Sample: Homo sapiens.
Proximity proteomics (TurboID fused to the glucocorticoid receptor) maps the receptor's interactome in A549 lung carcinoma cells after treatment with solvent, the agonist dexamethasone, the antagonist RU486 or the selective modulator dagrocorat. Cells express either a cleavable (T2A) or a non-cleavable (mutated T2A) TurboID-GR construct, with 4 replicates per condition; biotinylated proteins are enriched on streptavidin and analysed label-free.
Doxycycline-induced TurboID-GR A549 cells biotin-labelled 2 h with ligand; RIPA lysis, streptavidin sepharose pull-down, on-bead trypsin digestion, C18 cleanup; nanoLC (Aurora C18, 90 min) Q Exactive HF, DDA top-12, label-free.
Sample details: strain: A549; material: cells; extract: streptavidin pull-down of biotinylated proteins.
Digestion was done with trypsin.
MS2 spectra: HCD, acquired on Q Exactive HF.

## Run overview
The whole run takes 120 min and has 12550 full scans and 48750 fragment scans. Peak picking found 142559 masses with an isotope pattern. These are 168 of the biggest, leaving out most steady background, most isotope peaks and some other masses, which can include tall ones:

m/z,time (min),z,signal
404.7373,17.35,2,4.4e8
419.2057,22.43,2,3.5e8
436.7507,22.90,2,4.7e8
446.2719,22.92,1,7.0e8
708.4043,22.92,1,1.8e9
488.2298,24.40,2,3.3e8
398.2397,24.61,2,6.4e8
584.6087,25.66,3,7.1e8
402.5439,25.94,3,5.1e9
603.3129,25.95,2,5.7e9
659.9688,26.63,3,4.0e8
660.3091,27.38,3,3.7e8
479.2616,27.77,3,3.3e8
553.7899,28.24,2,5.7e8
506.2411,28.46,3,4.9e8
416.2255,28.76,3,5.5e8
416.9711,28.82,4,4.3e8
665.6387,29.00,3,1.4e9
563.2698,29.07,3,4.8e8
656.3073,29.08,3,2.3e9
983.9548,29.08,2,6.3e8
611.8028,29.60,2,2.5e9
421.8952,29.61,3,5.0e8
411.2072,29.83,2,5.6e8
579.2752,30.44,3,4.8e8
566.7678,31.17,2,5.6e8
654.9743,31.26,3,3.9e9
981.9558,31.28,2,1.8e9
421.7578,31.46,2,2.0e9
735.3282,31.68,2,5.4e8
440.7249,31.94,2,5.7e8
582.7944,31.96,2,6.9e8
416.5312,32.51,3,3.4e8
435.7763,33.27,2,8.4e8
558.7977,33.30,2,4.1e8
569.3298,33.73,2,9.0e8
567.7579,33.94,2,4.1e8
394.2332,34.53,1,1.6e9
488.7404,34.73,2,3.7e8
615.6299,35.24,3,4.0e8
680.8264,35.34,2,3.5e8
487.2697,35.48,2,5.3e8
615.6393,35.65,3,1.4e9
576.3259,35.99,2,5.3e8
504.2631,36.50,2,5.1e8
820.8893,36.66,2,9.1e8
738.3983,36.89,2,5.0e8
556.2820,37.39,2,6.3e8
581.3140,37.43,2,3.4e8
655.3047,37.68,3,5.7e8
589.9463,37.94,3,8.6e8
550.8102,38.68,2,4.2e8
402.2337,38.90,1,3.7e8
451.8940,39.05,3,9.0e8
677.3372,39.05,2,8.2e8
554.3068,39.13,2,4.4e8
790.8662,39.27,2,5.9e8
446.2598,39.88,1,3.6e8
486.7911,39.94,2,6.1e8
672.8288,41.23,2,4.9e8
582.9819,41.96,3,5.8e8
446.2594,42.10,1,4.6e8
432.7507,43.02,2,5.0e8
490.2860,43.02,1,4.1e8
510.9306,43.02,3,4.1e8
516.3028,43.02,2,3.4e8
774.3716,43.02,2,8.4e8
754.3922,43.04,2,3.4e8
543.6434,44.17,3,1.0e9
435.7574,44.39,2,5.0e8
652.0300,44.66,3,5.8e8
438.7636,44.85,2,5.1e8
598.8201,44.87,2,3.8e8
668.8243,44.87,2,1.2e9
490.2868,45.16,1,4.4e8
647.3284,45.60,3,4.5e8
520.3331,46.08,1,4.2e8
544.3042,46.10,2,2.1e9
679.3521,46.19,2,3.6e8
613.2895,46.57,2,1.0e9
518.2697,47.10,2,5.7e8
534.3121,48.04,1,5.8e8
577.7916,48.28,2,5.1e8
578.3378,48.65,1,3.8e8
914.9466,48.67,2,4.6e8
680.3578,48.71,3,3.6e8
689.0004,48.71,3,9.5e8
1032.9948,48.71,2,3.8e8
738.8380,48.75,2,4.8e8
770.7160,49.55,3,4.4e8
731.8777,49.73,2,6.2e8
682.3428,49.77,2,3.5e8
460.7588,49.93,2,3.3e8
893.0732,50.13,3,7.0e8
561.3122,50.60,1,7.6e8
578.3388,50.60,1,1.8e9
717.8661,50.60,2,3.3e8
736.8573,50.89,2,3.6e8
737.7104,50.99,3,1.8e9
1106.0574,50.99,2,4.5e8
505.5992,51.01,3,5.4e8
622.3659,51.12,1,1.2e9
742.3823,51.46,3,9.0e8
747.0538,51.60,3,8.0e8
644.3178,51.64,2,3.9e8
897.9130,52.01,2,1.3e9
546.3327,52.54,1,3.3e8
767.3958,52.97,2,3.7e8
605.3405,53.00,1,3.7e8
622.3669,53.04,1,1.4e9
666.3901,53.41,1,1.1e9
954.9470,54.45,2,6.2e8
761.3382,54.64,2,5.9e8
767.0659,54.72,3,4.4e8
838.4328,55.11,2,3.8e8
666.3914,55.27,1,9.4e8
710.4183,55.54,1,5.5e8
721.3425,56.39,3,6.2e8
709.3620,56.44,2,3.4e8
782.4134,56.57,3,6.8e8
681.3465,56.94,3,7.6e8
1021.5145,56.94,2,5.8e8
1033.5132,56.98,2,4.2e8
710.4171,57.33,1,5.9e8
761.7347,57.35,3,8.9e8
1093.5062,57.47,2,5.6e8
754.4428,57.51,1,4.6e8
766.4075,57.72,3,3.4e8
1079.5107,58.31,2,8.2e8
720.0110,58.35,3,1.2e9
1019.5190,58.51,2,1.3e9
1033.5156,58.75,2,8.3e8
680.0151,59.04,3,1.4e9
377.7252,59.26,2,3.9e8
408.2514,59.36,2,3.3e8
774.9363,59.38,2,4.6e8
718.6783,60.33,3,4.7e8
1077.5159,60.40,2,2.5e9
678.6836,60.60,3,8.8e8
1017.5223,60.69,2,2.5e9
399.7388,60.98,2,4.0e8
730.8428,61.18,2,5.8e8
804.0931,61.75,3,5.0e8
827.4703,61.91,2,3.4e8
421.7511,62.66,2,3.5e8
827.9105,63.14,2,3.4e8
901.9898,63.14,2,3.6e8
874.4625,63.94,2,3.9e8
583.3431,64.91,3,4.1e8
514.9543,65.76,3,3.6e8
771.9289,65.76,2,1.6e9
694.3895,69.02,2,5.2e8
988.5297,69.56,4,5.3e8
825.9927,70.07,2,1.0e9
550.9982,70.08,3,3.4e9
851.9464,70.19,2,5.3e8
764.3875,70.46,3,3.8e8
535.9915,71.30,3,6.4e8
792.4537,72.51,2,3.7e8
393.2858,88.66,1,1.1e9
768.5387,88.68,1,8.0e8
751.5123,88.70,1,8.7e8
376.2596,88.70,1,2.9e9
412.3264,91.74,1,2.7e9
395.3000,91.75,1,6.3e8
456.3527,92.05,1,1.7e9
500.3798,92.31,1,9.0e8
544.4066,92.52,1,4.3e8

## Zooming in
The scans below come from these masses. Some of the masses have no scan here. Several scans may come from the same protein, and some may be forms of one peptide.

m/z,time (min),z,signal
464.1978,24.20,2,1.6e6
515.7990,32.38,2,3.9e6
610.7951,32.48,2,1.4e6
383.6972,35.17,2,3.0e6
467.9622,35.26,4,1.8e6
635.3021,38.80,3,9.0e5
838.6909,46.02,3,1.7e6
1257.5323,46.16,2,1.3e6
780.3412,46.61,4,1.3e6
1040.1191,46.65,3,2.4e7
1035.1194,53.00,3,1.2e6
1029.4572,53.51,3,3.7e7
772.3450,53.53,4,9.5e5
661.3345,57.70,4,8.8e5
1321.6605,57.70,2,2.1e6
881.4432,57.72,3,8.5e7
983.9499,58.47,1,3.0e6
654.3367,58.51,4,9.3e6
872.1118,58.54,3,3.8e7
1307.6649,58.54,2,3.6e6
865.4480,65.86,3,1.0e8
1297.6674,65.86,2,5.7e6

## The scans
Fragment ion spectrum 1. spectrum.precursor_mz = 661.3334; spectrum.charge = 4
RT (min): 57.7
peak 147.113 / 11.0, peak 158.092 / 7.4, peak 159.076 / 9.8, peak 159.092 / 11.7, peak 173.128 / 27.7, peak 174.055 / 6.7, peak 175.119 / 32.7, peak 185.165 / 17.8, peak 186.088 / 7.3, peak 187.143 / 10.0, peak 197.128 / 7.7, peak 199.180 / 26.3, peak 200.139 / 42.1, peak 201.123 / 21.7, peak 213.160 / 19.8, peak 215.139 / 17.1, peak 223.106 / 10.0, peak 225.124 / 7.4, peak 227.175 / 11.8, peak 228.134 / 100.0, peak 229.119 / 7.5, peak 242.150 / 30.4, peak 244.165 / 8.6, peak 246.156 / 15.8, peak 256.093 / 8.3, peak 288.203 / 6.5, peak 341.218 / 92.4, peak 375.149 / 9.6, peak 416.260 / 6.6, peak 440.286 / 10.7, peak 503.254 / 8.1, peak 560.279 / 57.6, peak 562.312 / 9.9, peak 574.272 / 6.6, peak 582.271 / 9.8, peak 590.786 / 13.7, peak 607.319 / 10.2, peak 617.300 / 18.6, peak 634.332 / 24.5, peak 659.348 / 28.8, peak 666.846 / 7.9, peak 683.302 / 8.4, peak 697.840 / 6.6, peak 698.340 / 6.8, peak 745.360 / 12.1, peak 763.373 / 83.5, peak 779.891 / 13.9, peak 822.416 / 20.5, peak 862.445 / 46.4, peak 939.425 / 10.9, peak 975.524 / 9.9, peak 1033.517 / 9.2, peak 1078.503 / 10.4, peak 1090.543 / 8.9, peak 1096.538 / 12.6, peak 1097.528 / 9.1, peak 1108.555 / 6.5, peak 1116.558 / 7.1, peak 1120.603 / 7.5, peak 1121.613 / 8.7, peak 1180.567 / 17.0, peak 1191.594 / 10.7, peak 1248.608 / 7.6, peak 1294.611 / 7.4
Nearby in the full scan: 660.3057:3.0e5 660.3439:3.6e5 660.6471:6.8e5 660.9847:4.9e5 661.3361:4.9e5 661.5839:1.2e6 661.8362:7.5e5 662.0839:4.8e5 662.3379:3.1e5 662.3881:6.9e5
Ion assignments: y1 = 175.119; y2 = 288.203; y3 = 416.260; y4 = 634.332; y5 = 763.373; y6 = 862.445; y7 = 975.524; y8 = 1090.543; y9 = 1191.594; y10 = 1248.608; b2 = 242.150; b3 = 341.218; b5 = 607.319; b9 = 1033.517; b10 = 1180.567; b10++ = 590.786; b12++ = 697.840; y1-NH3 = 158.092; y4-NH3 = 617.300; y5-H2O = 745.360; y18-NH3++ = 1078.503; b2-NH3 = 225.124; b10-NH3++ = 582.271; internal-TG = 159.076; internal-VT-CO = 173.128; internal-LV-CO = 185.165; internal-IT-CO = 187.143; internal-PV = 197.128; internal-QV-CO = 200.139; internal-VT = 201.123; internal-LV = 213.160; internal-IT = 215.139; internal-QV = 228.134; internal-VE = 229.119; internal-TGTD = 375.149; immonium W = 159.092; b12++ 13C = 698.340
Proposed sequence: LQVEHPVTEM(ox)ITGTDLVEW(diox)QLR
Estimated probability: 0.90
From: Methylcrotonoyl-CoA carboxylase subunit alpha, mitochondrial (MCCC1, Q96RQ3)

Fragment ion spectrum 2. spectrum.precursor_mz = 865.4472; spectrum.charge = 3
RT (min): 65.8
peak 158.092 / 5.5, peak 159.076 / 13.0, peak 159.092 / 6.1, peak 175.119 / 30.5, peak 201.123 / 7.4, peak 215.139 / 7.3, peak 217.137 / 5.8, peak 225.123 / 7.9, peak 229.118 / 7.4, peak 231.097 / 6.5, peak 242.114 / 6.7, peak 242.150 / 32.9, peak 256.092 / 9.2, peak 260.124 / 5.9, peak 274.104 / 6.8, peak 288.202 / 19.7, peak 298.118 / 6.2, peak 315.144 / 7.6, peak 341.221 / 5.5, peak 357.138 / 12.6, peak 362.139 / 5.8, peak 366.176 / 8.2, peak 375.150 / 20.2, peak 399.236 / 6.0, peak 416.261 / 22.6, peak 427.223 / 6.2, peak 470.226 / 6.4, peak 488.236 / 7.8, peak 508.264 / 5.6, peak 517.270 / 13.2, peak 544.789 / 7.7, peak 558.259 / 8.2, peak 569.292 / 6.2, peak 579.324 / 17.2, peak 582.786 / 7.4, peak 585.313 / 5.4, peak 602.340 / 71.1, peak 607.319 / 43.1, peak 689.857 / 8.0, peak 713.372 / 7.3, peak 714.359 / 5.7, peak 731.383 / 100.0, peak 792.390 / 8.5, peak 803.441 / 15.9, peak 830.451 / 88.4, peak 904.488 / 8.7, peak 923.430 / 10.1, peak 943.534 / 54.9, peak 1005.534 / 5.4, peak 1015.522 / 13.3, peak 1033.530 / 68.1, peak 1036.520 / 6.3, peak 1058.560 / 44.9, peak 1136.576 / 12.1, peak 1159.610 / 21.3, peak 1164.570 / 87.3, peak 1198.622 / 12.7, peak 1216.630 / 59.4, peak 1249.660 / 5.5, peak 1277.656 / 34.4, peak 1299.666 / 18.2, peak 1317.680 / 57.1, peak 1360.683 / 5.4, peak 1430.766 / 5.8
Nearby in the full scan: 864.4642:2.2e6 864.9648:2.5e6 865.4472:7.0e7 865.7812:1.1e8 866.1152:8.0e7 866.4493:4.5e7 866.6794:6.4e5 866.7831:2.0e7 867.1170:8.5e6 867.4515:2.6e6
Relative to scan 1, this peptide measures about 47.98 Da lighter. The peaks in common include that scan's b2, b3, b5, b9, y1, y2 and y3.
Ion assignments: y1 = 175.119; y2 = 288.202; y3 = 416.261; y4 = 602.340; y5 = 731.383; y6 = 830.451; y7 = 943.534; y8 = 1058.560; y9 = 1159.610; y10 = 1216.630; y11 = 1317.680; y12 = 1430.766; b2 = 242.150; b3 = 341.221; b5 = 607.319; b7 = 803.441; b8 = 904.488; b9 = 1033.530; b9++ = 517.270; b10 = 1164.570; b10++ = 582.786; b11 = 1277.656; b12++ = 689.857; y1-NH3 = 158.092; y3-NH3 = 399.236; y4-NH3 = 585.313; y5-H2O = 713.372; y5-NH3 = 714.359; y10-H2O = 1198.622; y11-H2O = 1299.666; b2-NH3 = 225.123; b9-H2O = 1015.522; b9-H2O++ = 508.264; b12-H2O = 1360.683; a5 = 579.324; a9 = 1005.534; a10 = 1136.576; a11 = 1249.660; internal-TG = 159.076; internal-VT = 201.123; internal-IT = 215.139; internal-VE = 229.118; internal-TE = 231.097; internal-TGT-H2O = 242.114; internal-GTD-H2O = 256.092; internal-TGT = 260.124; internal-GTD = 274.104; internal-WQ = 315.144; internal-TEM = 362.139; internal-VEH = 366.176; internal-TGTD = 375.150; internal-PVTEM = 558.259; immonium W = 159.092
Proposed sequence: LQVEHPVTEMITGTDLVEWQLR
Estimated probability: 0.99
From: Methylcrotonoyl-CoA carboxylase subunit alpha, mitochondrial (MCCC1, Q96RQ3)

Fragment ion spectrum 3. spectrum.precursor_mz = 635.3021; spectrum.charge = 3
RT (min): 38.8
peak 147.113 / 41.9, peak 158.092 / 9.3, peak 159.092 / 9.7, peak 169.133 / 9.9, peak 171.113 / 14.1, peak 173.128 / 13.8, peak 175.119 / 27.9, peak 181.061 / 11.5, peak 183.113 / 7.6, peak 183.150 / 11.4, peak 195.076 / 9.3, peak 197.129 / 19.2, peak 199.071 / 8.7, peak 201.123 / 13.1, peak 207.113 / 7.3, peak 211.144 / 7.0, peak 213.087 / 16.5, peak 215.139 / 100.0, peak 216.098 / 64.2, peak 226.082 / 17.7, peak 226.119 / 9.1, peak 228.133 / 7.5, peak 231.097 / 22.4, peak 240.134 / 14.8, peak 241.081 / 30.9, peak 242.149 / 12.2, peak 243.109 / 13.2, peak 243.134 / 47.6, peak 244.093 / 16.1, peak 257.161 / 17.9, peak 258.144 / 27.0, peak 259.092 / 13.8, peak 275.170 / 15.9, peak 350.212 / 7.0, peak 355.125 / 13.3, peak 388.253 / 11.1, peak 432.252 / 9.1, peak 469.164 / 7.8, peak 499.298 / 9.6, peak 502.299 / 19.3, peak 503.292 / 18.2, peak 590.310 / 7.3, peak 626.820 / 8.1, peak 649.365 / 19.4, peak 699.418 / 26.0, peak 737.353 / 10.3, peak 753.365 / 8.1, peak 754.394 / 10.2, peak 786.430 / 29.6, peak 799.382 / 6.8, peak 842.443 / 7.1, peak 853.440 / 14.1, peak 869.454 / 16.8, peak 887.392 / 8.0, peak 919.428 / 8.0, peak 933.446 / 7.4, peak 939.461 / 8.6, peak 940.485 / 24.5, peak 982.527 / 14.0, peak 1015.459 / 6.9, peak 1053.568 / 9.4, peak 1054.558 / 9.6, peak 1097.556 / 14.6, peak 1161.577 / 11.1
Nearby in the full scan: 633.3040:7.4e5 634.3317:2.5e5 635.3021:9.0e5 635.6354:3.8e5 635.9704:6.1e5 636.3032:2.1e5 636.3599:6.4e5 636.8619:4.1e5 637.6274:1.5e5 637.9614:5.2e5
Ion assignments: y1 = 147.113; y2 = 275.170; y3 = 388.253; y4 = 502.299; y5 = 649.365; y6 = 786.430; y7 = 933.446; y9 = 1161.577; b2 = 243.134; y2-H2O = 257.161; y2-NH3 = 258.144; y14-NH3++ = 887.392; a2 = 215.139
Proposed sequence: IEEENQDLM(ox)HFNLQK
Estimated probability: 0.99
From: Glutamine and serine-rich protein 1 (QSER1, Q2KHR3)

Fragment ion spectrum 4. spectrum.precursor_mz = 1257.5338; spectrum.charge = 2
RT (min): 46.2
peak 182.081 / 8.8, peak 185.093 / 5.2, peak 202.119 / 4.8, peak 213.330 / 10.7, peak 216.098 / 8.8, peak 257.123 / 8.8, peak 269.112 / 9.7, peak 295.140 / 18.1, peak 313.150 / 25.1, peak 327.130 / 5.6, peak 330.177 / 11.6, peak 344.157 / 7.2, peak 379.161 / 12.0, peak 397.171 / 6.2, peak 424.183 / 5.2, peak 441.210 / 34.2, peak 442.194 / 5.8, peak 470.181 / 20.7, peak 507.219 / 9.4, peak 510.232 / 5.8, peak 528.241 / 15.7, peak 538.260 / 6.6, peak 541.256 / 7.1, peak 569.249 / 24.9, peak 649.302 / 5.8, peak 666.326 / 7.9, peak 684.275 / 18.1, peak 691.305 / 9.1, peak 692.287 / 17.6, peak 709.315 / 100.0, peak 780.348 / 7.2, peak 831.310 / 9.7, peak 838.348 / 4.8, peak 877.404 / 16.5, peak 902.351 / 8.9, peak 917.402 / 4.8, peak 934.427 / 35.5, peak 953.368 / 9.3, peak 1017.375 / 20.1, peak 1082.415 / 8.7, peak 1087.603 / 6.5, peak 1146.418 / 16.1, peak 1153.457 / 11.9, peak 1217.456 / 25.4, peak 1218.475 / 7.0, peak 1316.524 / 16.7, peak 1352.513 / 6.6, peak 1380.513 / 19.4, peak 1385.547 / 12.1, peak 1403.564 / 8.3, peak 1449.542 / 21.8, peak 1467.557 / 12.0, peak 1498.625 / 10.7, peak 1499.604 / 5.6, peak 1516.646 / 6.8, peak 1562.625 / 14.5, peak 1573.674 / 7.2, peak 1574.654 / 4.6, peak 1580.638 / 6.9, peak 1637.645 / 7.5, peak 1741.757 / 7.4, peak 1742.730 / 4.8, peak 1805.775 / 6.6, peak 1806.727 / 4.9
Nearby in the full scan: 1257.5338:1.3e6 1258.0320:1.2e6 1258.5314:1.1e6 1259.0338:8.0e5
Ion assignments: y1 = 182.081; y2 = 269.112; y3 = 397.171; y6 = 709.315; y7 = 780.348; y8 = 877.404; y9 = 934.427; b4 = 470.181; b5 = 569.249; b6 = 684.275; b7 = 831.310; b8 = 902.351; b9 = 1017.375; b10 = 1146.418; b11 = 1217.456; b12 = 1380.513; b13 = 1467.557; b14 = 1580.638; b15 = 1637.645; y3-H2O = 379.161; y4-H2O = 507.219; y6-H2O = 691.305; y6-NH3 = 692.287; y9-NH3 = 917.402; b8-CH4SO = 838.348; b10-CH4SO = 1082.415; b11-CH4SO = 1153.457; b12-CH4SO = 1316.524; b13-H2O = 1449.542; b14-H2O = 1562.625; b17-CH4SO = 1741.757; a5 = 541.256; internal-PS = 185.093; internal-SQ = 216.098; internal-QQ = 257.123; internal-PSQ-H2O = 295.140; internal-PSQ = 313.150; internal-SQQ = 344.157; internal-PSQQ = 441.210; internal-PSQQS = 528.241
Proposed sequence: NSMHVDM(ox)ADEAYSIGPAPSQQSY
Estimated probability: 0.99
From: Methylcrotonoyl-CoA carboxylase subunit alpha, mitochondrial (MCCC1, Q96RQ3)

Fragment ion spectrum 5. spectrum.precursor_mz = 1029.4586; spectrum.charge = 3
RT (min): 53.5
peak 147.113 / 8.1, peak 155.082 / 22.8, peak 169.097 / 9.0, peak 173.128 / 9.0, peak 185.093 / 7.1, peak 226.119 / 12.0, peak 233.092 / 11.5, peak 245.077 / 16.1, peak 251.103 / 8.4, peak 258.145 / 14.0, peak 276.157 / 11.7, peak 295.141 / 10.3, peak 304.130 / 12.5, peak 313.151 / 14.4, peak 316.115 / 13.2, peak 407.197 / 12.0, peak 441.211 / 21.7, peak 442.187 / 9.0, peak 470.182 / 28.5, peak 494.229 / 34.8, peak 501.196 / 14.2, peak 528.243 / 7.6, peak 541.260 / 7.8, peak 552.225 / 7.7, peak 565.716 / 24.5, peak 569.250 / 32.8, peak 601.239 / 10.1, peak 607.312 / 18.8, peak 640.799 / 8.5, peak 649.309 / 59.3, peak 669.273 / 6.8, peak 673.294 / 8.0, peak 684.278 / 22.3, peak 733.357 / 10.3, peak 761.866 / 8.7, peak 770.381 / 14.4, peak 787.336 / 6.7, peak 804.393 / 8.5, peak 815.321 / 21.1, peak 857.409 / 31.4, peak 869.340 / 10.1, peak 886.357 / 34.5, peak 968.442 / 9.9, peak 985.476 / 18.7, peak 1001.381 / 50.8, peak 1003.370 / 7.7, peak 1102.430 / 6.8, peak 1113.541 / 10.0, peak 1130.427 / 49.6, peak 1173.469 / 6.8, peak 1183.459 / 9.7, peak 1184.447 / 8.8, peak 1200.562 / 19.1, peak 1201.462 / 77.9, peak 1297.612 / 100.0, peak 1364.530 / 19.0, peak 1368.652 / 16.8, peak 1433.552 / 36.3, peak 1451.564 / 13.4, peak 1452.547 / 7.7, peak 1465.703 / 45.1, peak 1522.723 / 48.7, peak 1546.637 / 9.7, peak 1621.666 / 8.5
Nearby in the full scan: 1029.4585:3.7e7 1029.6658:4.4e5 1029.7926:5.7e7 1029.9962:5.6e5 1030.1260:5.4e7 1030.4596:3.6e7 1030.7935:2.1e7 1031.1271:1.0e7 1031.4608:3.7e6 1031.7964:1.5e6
Compared with scan 4, this peptide measures about 572.30 Da heavier. The peaks in common include that scan's b4, b5 and b6.
Ion assignments: y1 = 147.113; y2 = 276.157; y3 = 407.197; y4 = 494.229; y5 = 607.312; y6 = 770.381; y7 = 857.409; y8 = 985.476; y10 = 1200.562; y11 = 1297.612; y11++ = 649.309; y12 = 1368.652; y13 = 1465.703; y13++ = 733.357; y14 = 1522.723; y14++ = 761.866; b4 = 470.182; b5 = 569.250; b6 = 684.278; b7 = 815.321; b8 = 886.357; b9 = 1001.381; b9++ = 501.196; b10 = 1130.427; b10++ = 565.716; b11 = 1201.462; b11++ = 601.239; b12 = 1364.530; b13 = 1451.564; b15 = 1621.666; y2-H2O = 258.145; y8-NH3 = 968.442; y11-NH3++ = 640.799; b5-NH3 = 552.225; b8-NH3 = 869.340; b11-H2O = 1183.459; b11-NH3 = 1184.447; b13-H2O = 1433.552; b14-H2O = 1546.637; a4 = 442.187; a5 = 541.260; a10 = 1102.430; a11 = 1173.469; internal-GP = 155.082; internal-PA = 169.097; internal-PS = 185.093; internal-GPA = 226.119; internal-YS-H2O = 233.092; internal-DE = 245.077; internal-YS = 251.103; internal-PSQ-H2O = 295.141; internal-PSQ = 313.151; internal-ADE = 316.115; internal-PSQQ = 441.211; internal-PSQQS = 528.243
Proposed sequence: NSMHVDMADEAYSIGPAPSQQSYLSMEK
Estimated probability: 0.99
From: Methylcrotonoyl-CoA carboxylase subunit alpha, mitochondrial (MCCC1, Q96RQ3)

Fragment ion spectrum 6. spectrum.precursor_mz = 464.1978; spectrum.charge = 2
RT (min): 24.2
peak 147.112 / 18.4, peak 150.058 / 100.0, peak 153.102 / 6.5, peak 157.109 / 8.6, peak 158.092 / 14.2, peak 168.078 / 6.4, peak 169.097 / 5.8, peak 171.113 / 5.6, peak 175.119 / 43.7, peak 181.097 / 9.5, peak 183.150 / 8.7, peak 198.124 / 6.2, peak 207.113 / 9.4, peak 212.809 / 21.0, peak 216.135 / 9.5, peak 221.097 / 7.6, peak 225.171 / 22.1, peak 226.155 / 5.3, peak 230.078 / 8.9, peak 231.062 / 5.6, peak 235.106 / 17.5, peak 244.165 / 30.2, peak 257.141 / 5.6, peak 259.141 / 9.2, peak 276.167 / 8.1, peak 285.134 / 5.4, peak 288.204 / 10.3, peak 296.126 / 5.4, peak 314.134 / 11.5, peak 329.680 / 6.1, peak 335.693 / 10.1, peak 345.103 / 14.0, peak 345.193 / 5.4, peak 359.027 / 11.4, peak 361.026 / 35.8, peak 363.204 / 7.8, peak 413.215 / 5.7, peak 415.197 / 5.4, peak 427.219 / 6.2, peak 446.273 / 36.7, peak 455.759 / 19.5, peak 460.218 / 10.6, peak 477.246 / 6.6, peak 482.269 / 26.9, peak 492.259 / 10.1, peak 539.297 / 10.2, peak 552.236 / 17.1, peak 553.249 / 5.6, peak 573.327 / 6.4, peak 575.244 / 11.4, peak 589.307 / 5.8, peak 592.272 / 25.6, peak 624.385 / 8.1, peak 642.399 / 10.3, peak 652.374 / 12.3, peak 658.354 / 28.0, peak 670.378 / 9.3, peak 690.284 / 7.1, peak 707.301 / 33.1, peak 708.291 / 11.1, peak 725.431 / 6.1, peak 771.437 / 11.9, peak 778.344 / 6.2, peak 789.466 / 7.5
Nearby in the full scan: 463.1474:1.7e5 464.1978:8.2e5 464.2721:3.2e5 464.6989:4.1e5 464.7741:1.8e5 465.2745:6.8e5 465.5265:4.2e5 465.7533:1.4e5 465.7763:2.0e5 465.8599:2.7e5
Ion assignments: y1 = 150.058; y2 = 221.097; b2 = 216.135; b3 = 363.204; b4 = 477.246; b5 = 592.272; b6 = 707.301; b7 = 778.344; b2-H2O = 198.124; b3-H2O = 345.193; b4-NH3 = 460.218; b5-NH3 = 575.244; b6-NH3 = 690.284; internal-NDD = 345.103
Proposed sequence: KSFNDDAM
Estimated probability: 0.99
From: Methylcrotonoyl-CoA carboxylase subunit alpha, mitochondrial (MCCC1, Q96RQ3)

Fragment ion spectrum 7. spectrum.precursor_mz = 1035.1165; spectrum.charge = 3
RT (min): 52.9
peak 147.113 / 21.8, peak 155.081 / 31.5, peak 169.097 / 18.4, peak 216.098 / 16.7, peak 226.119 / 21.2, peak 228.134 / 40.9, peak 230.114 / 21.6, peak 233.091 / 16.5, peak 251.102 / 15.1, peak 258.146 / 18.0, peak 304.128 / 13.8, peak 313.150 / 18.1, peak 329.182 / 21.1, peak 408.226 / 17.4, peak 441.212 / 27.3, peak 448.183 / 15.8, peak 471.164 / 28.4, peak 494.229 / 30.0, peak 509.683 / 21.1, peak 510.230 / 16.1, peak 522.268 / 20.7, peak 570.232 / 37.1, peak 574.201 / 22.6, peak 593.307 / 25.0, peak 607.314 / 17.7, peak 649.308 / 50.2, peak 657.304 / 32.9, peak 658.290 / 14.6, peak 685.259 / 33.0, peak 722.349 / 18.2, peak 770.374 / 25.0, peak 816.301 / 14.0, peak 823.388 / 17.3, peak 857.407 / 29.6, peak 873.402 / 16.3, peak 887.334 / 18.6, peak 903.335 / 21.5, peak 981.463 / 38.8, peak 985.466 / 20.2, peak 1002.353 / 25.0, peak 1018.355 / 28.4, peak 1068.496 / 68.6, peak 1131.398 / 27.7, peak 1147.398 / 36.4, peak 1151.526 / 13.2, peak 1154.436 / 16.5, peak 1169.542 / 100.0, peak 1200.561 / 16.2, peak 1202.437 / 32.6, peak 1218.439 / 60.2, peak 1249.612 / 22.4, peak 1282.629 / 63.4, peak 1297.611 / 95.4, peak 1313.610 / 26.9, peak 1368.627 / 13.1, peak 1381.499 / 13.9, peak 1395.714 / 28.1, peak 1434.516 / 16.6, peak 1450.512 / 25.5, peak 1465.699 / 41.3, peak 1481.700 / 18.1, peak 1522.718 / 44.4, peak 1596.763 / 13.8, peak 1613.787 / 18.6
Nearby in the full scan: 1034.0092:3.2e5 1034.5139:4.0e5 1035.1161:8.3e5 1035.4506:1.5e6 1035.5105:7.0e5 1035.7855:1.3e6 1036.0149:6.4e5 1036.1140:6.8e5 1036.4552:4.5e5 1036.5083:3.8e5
Relative to scan 5, this peptide measures about 16.97 Da heavier. The peaks in common include that scan's y6, y7, y8, y10, y11, y11++, y13 and y14. Moved by the same mass, divided by the ion's charge: scan 5's b8 to 903.335, b9 to 1018.355, b9++ to 509.683, b10 to 1147.398, b10++ to 574.201.
Ion assignments: y1 = 147.113; y4 = 494.229; y5 = 607.314; y6 = 770.374; y7 = 857.407; y8 = 985.466; y10 = 1200.561; y11 = 1297.611; y11++ = 649.308; y13 = 1465.699; y14 = 1522.718; b4 = 471.164; b5 = 570.232; b6 = 685.259; b8 = 903.335; b9 = 1018.355; b9++ = 509.683; b10 = 1147.398; b10++ = 574.201; b11 = 1218.439; b12 = 1381.499; y2-H2O = 258.146; b11-CH4SO = 1154.436; b13-H2O = 1450.512; internal-GP = 155.081; internal-PA = 169.097; internal-SQ = 216.098; internal-GPA = 226.119; internal-YS-H2O = 233.091; internal-YS = 251.102; internal-PSQ = 313.150; internal-PSQQ = 441.212
Proposed sequence: N(deam)SMHVDM(ox)ADEAYSIGPAPSQQSYLSMEK
Estimated probability: 0.85
Competing matches: another sequence or form, 0.15
From: Methylcrotonoyl-CoA carboxylase subunit alpha, mitochondrial (MCCC1, Q96RQ3)

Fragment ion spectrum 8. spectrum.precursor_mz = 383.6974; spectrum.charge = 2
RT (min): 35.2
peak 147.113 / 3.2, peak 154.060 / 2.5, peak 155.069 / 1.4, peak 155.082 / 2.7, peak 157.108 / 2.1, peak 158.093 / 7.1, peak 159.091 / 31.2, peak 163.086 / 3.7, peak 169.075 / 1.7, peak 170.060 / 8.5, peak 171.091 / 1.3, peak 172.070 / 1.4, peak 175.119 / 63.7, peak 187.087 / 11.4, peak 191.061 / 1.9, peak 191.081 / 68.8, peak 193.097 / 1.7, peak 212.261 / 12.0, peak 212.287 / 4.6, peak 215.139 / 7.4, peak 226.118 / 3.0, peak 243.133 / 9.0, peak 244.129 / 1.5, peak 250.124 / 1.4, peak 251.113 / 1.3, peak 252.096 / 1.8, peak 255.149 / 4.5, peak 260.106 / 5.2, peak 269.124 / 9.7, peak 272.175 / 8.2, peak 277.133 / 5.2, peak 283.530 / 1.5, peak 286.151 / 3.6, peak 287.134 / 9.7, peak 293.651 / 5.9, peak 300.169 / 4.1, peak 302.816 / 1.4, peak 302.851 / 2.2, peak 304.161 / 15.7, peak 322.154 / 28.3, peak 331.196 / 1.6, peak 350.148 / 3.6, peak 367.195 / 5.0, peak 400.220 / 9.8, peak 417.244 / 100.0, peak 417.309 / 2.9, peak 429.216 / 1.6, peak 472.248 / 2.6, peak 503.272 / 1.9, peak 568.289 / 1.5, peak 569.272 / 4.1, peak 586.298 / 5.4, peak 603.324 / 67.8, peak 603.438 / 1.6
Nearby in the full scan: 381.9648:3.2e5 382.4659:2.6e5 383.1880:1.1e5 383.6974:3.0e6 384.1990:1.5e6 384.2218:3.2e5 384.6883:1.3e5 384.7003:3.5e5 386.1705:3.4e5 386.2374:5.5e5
Ion assignments: none
Proposed sequence: no reliable match

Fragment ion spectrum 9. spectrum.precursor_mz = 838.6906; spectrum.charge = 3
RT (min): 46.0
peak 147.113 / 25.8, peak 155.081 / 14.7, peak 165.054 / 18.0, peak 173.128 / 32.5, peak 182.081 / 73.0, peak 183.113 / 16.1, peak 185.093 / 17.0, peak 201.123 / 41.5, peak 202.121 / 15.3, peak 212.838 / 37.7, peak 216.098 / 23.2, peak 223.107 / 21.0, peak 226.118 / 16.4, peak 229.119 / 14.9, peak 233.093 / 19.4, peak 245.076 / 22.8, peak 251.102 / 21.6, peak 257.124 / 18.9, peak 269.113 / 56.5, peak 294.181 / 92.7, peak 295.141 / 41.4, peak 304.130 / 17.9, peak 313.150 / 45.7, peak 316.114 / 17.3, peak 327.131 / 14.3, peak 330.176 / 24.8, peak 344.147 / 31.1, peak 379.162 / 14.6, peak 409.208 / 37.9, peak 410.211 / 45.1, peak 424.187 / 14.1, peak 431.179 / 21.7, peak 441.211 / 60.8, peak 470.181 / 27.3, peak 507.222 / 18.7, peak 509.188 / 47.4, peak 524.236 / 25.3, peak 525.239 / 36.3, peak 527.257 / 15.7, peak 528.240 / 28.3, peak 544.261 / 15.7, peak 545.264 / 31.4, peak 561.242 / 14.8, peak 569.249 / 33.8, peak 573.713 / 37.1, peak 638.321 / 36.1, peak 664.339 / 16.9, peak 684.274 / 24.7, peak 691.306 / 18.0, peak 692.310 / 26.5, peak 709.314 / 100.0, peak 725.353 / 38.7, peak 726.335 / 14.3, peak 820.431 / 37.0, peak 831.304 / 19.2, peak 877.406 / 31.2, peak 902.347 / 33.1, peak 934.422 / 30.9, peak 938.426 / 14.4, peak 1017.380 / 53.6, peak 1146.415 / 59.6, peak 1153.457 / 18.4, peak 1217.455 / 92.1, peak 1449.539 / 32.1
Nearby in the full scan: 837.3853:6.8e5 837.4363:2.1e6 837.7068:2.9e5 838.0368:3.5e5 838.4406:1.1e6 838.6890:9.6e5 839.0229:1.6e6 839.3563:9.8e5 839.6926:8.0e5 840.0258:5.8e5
The same neutral mass as scan 4, in a different charge state and at about the same time. Shared peaks include scan 4's b9, b10, b11, y1, y2, y6, y8 and y9.
Ion assignments: y1 = 182.081; y2 = 269.113; y6 = 709.314; y8 = 877.406; y9 = 934.422; b4 = 470.181; b5 = 569.249; b6 = 684.274; b7 = 831.304; b8 = 902.347; b9 = 1017.380; b9++ = 509.188; b10 = 1146.415; b10++ = 573.713; b11 = 1217.455; y2-H2O = 251.102; y3-H2O = 379.162; y4-H2O = 507.222; y6-H2O = 691.306; b11-CH4SO = 1153.457; b13-H2O = 1449.539; internal-GP = 155.081; internal-SI-CO = 173.128; internal-SI-H2O = 183.113; internal-PS = 185.093; internal-SI = 201.123; internal-SQ = 216.098; internal-GPA = 226.118; internal-DE = 245.076; internal-QQ = 257.124; internal-PSQ-H2O = 295.141; internal-PSQ = 313.150; internal-ADE = 316.114; internal-PSQQ = 441.211; internal-PSQQS = 528.240
Proposed sequence: NSMHVDM(ox)ADEAYSIGPAPSQQSY
Estimated probability: 0.99
From: Methylcrotonoyl-CoA carboxylase subunit alpha, mitochondrial (MCCC1, Q96RQ3)

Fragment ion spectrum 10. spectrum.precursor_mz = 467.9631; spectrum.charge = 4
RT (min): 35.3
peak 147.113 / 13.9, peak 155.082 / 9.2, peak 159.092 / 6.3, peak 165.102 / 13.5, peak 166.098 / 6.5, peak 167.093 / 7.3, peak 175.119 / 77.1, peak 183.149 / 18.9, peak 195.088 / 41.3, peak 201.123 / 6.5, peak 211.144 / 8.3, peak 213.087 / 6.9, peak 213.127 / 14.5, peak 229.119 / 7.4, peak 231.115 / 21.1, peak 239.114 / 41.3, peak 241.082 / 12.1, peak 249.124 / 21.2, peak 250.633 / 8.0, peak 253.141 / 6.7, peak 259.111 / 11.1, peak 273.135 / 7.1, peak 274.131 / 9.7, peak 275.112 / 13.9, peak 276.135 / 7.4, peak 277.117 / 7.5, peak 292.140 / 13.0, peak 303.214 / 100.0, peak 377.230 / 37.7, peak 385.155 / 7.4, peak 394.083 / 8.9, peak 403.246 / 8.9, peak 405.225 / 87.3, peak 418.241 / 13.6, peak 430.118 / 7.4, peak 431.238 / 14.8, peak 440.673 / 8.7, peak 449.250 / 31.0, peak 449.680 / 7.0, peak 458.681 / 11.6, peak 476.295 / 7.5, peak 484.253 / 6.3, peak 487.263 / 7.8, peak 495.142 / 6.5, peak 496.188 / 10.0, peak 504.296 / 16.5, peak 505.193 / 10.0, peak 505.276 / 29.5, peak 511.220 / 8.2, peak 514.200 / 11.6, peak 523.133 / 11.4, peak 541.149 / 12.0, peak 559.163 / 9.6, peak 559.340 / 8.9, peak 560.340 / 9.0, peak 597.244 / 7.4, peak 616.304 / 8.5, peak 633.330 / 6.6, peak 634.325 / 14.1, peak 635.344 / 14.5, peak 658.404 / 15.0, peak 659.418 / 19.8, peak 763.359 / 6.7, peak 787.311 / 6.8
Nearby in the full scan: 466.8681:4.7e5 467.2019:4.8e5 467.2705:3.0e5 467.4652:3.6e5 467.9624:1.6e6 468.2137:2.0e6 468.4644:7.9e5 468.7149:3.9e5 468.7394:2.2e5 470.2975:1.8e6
Ion assignments: y1 = 175.119; y2 = 303.214; y3 = 418.241; y4 = 505.276; y4++ = 253.141; y6 = 787.311; y7++ = 458.681; b2 = 239.114; b4 = 449.250; y4-H2O = 487.263; y5-H2O = 616.304; y6-H2O++ = 385.155; y7-H2O++ = 449.680; y8-H2O++ = 514.200; b4-H2O = 431.238; internal-FEEE(al) = 559.163
Proposed sequence: HTPLVEFEEEESDKR + an aluminium ion in place of three protons (+23.958 Da) (site open)
Estimated probability: 0.90
From: Methylcrotonoyl-CoA carboxylase subunit alpha, mitochondrial (MCCC1, Q96RQ3)

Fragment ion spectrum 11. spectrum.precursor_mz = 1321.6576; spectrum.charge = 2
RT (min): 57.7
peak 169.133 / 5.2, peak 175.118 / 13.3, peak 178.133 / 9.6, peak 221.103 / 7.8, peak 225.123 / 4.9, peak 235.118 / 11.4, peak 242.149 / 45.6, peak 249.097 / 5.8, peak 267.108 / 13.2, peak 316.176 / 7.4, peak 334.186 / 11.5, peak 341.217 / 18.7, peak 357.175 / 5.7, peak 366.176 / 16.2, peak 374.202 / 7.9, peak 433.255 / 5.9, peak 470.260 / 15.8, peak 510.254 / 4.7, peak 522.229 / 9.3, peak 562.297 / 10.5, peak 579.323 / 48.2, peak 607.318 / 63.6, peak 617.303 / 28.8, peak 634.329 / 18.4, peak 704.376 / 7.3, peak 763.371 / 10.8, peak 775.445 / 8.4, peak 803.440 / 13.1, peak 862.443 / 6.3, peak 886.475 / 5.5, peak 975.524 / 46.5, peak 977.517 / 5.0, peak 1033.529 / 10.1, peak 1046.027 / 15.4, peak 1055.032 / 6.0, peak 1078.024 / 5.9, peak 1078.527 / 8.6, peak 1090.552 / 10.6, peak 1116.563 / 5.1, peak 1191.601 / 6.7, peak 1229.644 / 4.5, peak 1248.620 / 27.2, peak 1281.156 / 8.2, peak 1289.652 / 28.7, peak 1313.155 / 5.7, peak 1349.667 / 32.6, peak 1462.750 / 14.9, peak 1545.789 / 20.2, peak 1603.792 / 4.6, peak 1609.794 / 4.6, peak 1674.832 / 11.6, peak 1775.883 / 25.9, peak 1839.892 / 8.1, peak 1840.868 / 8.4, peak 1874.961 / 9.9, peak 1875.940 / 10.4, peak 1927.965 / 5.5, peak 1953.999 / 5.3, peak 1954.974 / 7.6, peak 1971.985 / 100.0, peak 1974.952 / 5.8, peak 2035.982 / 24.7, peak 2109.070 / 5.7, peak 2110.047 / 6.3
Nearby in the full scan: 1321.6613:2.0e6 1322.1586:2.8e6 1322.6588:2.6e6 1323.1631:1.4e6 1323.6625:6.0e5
The same neutral mass as scan 1, at another charge and at about the same time. Shared peaks include scan 1's y1, y4, y5, y6, y7, y8, y9 and y10.
Ion assignments: y1 = 175.118; y4 = 634.329; y5 = 763.371; y6 = 862.443; y7 = 975.524; y8 = 1090.552; y9 = 1191.601; y10 = 1248.620; y11 = 1349.667; y12 = 1462.750; y13 = 1609.794; y17 = 2035.982; b2 = 242.149; b3 = 341.217; b4 = 470.260; b5 = 607.318; b6 = 704.376; b7 = 803.440; b9 = 1033.529; y4-NH3 = 617.303; y13-CH4SO = 1545.789; y14-CH4SO = 1674.832; y15-CH4SO = 1775.883; y17-CH4SO = 1971.985; y18-CH4SO = 2109.070; y18-H2O++ = 1078.024; y18-NH3++ = 1078.527; b2-NH3 = 225.123; b8-H2O = 886.475; b10-CH4SO = 1116.563; b11-CH4SO = 1229.644; b15-CH4SO = 1603.792; a5 = 579.323; a7 = 775.445; precursor-CH4SO++ = 1289.652; precursor-NH3++ = 1313.155; internal-HP = 235.118; internal-EH-H2O = 249.097; internal-EH = 267.108; internal-HPV = 334.186; internal-QVE = 357.175; internal-VEH = 366.176
Proposed sequence: LQVEHPVTEM(ox)ITGTDLVEW(diox)QLR
Estimated probability: 0.85
Competing matches: another sequence or form, 0.15
From: Methylcrotonoyl-CoA carboxylase subunit alpha, mitochondrial (MCCC1, Q96RQ3)

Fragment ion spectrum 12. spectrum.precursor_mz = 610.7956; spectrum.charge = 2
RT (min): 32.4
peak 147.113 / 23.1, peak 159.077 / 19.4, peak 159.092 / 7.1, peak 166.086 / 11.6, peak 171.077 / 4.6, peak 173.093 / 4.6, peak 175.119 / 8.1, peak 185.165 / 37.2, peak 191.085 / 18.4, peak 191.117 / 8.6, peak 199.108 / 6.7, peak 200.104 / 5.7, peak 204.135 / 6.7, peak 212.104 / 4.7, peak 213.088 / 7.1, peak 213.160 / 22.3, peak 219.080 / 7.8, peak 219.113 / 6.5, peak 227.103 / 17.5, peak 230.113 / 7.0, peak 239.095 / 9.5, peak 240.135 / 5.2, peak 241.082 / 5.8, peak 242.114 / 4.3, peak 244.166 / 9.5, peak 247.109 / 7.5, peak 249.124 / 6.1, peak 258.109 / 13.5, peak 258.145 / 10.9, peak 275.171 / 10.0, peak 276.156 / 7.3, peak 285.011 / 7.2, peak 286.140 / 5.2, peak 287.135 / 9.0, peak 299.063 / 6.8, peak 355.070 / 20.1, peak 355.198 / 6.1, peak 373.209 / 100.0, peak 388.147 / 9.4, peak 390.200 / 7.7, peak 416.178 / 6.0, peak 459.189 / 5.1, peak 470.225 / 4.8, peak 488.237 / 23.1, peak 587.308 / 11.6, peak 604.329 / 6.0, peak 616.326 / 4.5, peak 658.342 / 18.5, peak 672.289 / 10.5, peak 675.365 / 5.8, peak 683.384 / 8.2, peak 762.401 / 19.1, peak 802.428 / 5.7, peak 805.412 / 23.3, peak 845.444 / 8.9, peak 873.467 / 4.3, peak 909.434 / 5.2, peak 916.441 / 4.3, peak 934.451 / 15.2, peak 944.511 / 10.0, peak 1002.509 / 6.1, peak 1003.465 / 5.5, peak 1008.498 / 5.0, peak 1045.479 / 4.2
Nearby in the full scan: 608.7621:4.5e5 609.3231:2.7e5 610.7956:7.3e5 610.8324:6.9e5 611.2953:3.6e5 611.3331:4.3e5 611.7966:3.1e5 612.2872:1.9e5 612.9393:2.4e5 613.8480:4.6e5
Ion assignments: y1 = 147.113; y2 = 276.156; y3 = 373.209; y4 = 488.237; y5 = 587.308; y6 = 658.342; y7 = 805.412; y8 = 934.451; b2 = 159.077; b3 = 287.135; b4 = 416.178; y2-H2O = 258.145; y3-H2O = 355.198; y4-H2O = 470.225; y8-H2O = 916.441; y9-NH3 = 1045.479; internal-FA-CO = 191.117; internal-PE-CO = 199.108; internal-AQ = 200.104; internal-DP = 213.088; internal-FA = 219.113; internal-PE = 227.103; internal-QE-CO = 230.113; internal-QE = 258.109; internal-AVD = 286.140
Proposed sequence: SAQEFAVDPEK
Estimated probability: 0.99
From: Glutamine and serine-rich protein 1 (QSER1, Q2KHR3)
Likely co-fragmented peptide: VIVM(ox)SATLDAGK, 2+, precursor 610.83. Ions: y2 = 204.135; b2 = 213.160; y3 = 275.171; y4 = 390.200; y6 = 604.329; y7 = 675.365; y8 = 762.401; y9 = 909.434; y10 = 1008.498

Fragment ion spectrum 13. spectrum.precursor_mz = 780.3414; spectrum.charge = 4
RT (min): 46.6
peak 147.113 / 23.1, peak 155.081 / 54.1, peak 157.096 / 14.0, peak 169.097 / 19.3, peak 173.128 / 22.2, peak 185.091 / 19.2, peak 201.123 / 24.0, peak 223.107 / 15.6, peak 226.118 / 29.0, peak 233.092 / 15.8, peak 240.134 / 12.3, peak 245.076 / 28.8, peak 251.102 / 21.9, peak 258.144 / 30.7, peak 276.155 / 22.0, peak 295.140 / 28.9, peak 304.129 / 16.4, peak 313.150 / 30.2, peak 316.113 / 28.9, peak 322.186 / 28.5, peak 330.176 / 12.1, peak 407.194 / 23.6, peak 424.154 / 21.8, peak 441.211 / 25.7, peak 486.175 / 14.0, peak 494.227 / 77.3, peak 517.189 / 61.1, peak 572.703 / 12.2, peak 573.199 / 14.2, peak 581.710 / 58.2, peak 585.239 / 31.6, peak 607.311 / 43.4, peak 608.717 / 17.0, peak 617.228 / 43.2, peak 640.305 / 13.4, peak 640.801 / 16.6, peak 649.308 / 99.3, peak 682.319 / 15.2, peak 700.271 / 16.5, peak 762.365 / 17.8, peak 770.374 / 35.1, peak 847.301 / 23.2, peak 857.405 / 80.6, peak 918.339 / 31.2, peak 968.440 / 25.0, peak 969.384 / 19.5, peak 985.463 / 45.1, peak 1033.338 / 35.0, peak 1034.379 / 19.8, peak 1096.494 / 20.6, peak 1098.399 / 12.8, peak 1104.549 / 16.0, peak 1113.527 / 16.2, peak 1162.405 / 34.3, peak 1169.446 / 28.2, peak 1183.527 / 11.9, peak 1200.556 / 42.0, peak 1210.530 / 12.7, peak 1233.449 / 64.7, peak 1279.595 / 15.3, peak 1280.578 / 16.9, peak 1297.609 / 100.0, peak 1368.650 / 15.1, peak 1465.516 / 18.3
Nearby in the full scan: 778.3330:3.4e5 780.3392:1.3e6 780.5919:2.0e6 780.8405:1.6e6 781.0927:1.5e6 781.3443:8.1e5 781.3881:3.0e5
Relative to scan 7, the neutral mass is about 15.01 Da heavier. Recurring here: that scan's y4, y5, y6, y7, y8, y10, y11 and y11++. Shifted by that mass, divided by the ion's charge: scan 7's b4 to 486.175, b5 to 585.239, b6 to 700.271, b8 to 918.339, b9++ to 517.189.
Ion assignments: y1 = 147.113; y2 = 276.155; y3 = 407.194; y4 = 494.227; y5 = 607.311; y6 = 770.374; y7 = 857.405; y8 = 985.463; y9 = 1113.527; y10 = 1200.556; y11 = 1297.609; y11++ = 649.308; y12 = 1368.650; b4 = 486.175; b5 = 585.239; b6 = 700.271; b7 = 847.301; b7++ = 424.154; b8 = 918.339; b9++ = 517.189; b10 = 1162.405; b10++ = 581.710; b11 = 1233.449; b11++ = 617.228; y2-H2O = 258.144; y8-NH3 = 968.440; y9-NH3 = 1096.494; y10-NH3 = 1183.527; y11-H2O = 1279.595; y11-NH3 = 1280.578; y11-H2O++ = 640.305; b10-H2O++ = 572.703; b10-NH3++ = 573.199; b11-CH4SO = 1169.446; b11-NH3++ = 608.717; internal-GP = 155.081; internal-PS-CO = 157.096; internal-PA = 169.097; internal-SI-CO = 173.128; internal-PS = 185.091; internal-SI = 201.123; internal-YS-CO = 223.107; internal-GPA = 226.118; internal-YS-H2O = 233.092; internal-DE = 245.076; internal-YS = 251.102; internal-PSQ-H2O = 295.140; internal-PSQ = 313.150; internal-ADE = 316.113; internal-PSQQ = 441.211
Proposed sequence: NSM(ox)HVDM(ox)ADEAYSIGPAPSQQSYLSMEK
Estimated probability: 0.99
From: Methylcrotonoyl-CoA carboxylase subunit alpha, mitochondrial (MCCC1, Q96RQ3)

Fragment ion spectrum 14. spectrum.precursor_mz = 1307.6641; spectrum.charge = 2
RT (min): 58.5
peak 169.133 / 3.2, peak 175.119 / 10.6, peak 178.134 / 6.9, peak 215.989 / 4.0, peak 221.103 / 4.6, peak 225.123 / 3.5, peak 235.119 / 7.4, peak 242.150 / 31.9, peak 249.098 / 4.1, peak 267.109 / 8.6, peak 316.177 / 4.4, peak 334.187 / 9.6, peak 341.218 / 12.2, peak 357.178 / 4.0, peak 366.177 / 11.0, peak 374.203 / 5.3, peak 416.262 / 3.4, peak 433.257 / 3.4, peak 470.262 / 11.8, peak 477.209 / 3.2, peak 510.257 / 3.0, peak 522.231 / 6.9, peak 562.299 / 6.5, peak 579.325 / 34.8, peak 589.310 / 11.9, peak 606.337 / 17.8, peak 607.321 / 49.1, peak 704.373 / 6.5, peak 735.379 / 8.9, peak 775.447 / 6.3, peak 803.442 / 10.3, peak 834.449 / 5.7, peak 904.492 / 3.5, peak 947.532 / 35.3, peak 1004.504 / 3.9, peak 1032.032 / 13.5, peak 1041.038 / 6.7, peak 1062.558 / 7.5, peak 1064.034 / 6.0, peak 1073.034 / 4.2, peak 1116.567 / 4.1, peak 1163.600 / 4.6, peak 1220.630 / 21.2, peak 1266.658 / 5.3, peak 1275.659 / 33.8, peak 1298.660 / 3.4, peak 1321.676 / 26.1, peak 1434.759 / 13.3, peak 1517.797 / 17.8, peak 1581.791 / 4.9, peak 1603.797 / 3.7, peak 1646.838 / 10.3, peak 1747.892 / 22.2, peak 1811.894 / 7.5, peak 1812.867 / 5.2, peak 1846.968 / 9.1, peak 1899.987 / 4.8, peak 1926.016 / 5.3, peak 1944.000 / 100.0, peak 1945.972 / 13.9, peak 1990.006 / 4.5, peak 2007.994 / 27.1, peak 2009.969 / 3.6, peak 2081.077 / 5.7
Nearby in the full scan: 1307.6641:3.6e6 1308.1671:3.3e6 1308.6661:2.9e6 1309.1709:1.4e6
Compared with scan 2, the neutral mass is about 19.99 Da heavier. The peaks in common include that scan's b2, b3, b5, b7, b8, y1 and y3.
Ion assignments: y1 = 175.119; y3 = 416.262; y4 = 606.337; y5 = 735.379; y6 = 834.449; y7 = 947.532; y8 = 1062.558; y9 = 1163.600; y10 = 1220.630; y11 = 1321.676; y12 = 1434.759; y13 = 1581.791; y15 = 1811.894; y17 = 2007.994; y17++ = 1004.504; y18++ = 1073.034; b2 = 242.150; b3 = 341.218; b4 = 470.262; b5 = 607.321; b6 = 704.373; b7 = 803.442; b8 = 904.492; y13-CH4SO = 1517.797; y14-CH4SO = 1646.838; y15-CH4SO = 1747.892; y16-CH4SO = 1846.968; y17-CH4SO = 1944.000; y17-H2O = 1990.006; y18-CH4SO = 2081.077; y18-CH4SO++ = 1041.038; y18-H2O++ = 1064.034; b2-NH3 = 225.123; b5-H2O = 589.310; b10-CH4SO = 1116.567; b15-CH4SO = 1603.797; a5 = 579.325; a7 = 775.447; precursor-CH4SO++ = 1275.659; precursor-H2O++ = 1298.660; internal-HP = 235.119; internal-EH-H2O = 249.098; internal-EH = 267.109; internal-HPV = 334.187; internal-QVE = 357.178; internal-VEH = 366.177
Proposed sequence: LQVEHPVTEM(ox)ITGTDLVEW(kyn)QLR
Estimated probability: 0.90
From: Methylcrotonoyl-CoA carboxylase subunit alpha, mitochondrial (MCCC1, Q96RQ3)

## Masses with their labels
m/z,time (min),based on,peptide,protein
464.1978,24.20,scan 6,KSFNDDAM,MCCC1
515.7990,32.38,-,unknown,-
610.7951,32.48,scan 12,SAQEFAVDPEK,QSER1
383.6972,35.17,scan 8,unknown,-
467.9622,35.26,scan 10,HTPLVEFEEEESDKR + an aluminium ion in place of three protons (+23.958 Da) (site open),MCCC1
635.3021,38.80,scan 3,IEEENQDLM(ox)HFNLQK,QSER1
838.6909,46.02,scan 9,NSMHVDM(ox)ADEAYSIGPAPSQQSY,MCCC1
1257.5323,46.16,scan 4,NSMHVDM(ox)ADEAYSIGPAPSQQSY,MCCC1
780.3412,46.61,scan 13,NSM(ox)HVDM(ox)ADEAYSIGPAPSQQSYLSMEK,MCCC1
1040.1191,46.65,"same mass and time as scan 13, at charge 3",NSM(ox)HVDM(ox)ADEAYSIGPAPSQQSYLSMEK,MCCC1
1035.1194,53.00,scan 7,N(deam)SMHVDM(ox)ADEAYSIGPAPSQQSYLSMEK,MCCC1
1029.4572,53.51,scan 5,NSMHVDMADEAYSIGPAPSQQSYLSMEK,MCCC1
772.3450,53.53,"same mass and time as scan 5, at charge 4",NSMHVDMADEAYSIGPAPSQQSYLSMEK,MCCC1
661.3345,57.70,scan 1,LQVEHPVTEM(ox)ITGTDLVEW(diox)QLR,MCCC1
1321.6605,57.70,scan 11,LQVEHPVTEM(ox)ITGTDLVEW(diox)QLR,MCCC1
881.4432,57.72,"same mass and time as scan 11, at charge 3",LQVEHPVTEM(ox)ITGTDLVEW(diox)QLR,MCCC1
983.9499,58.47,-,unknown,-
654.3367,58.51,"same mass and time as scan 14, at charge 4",LQVEHPVTEM(ox)ITGTDLVEW(kyn)QLR,MCCC1
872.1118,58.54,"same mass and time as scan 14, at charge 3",LQVEHPVTEM(ox)ITGTDLVEW(kyn)QLR,MCCC1
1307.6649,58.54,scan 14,LQVEHPVTEM(ox)ITGTDLVEW(kyn)QLR,MCCC1
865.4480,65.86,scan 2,LQVEHPVTEMITGTDLVEWQLR,MCCC1
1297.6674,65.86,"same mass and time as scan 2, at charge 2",LQVEHPVTEMITGTDLVEWQLR,MCCC1

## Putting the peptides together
- Scans 1, 2, 4, 5, 6, 7, 9, 10, 11, 13 and 14: 5 peptides of Methylcrotonoyl-CoA carboxylase subunit alpha, mitochondrial (MCCC1, Q96RQ3). These scans cover residues 85-112, 237-244, 340-361 and 708-722 of its 725 residues.
- Scans 3 and 12: 2 peptides of Glutamine and serine-rich protein 1 (QSER1, Q2KHR3). These scans cover residues 1059-1073 and 1655-1665 of its 1735 residues.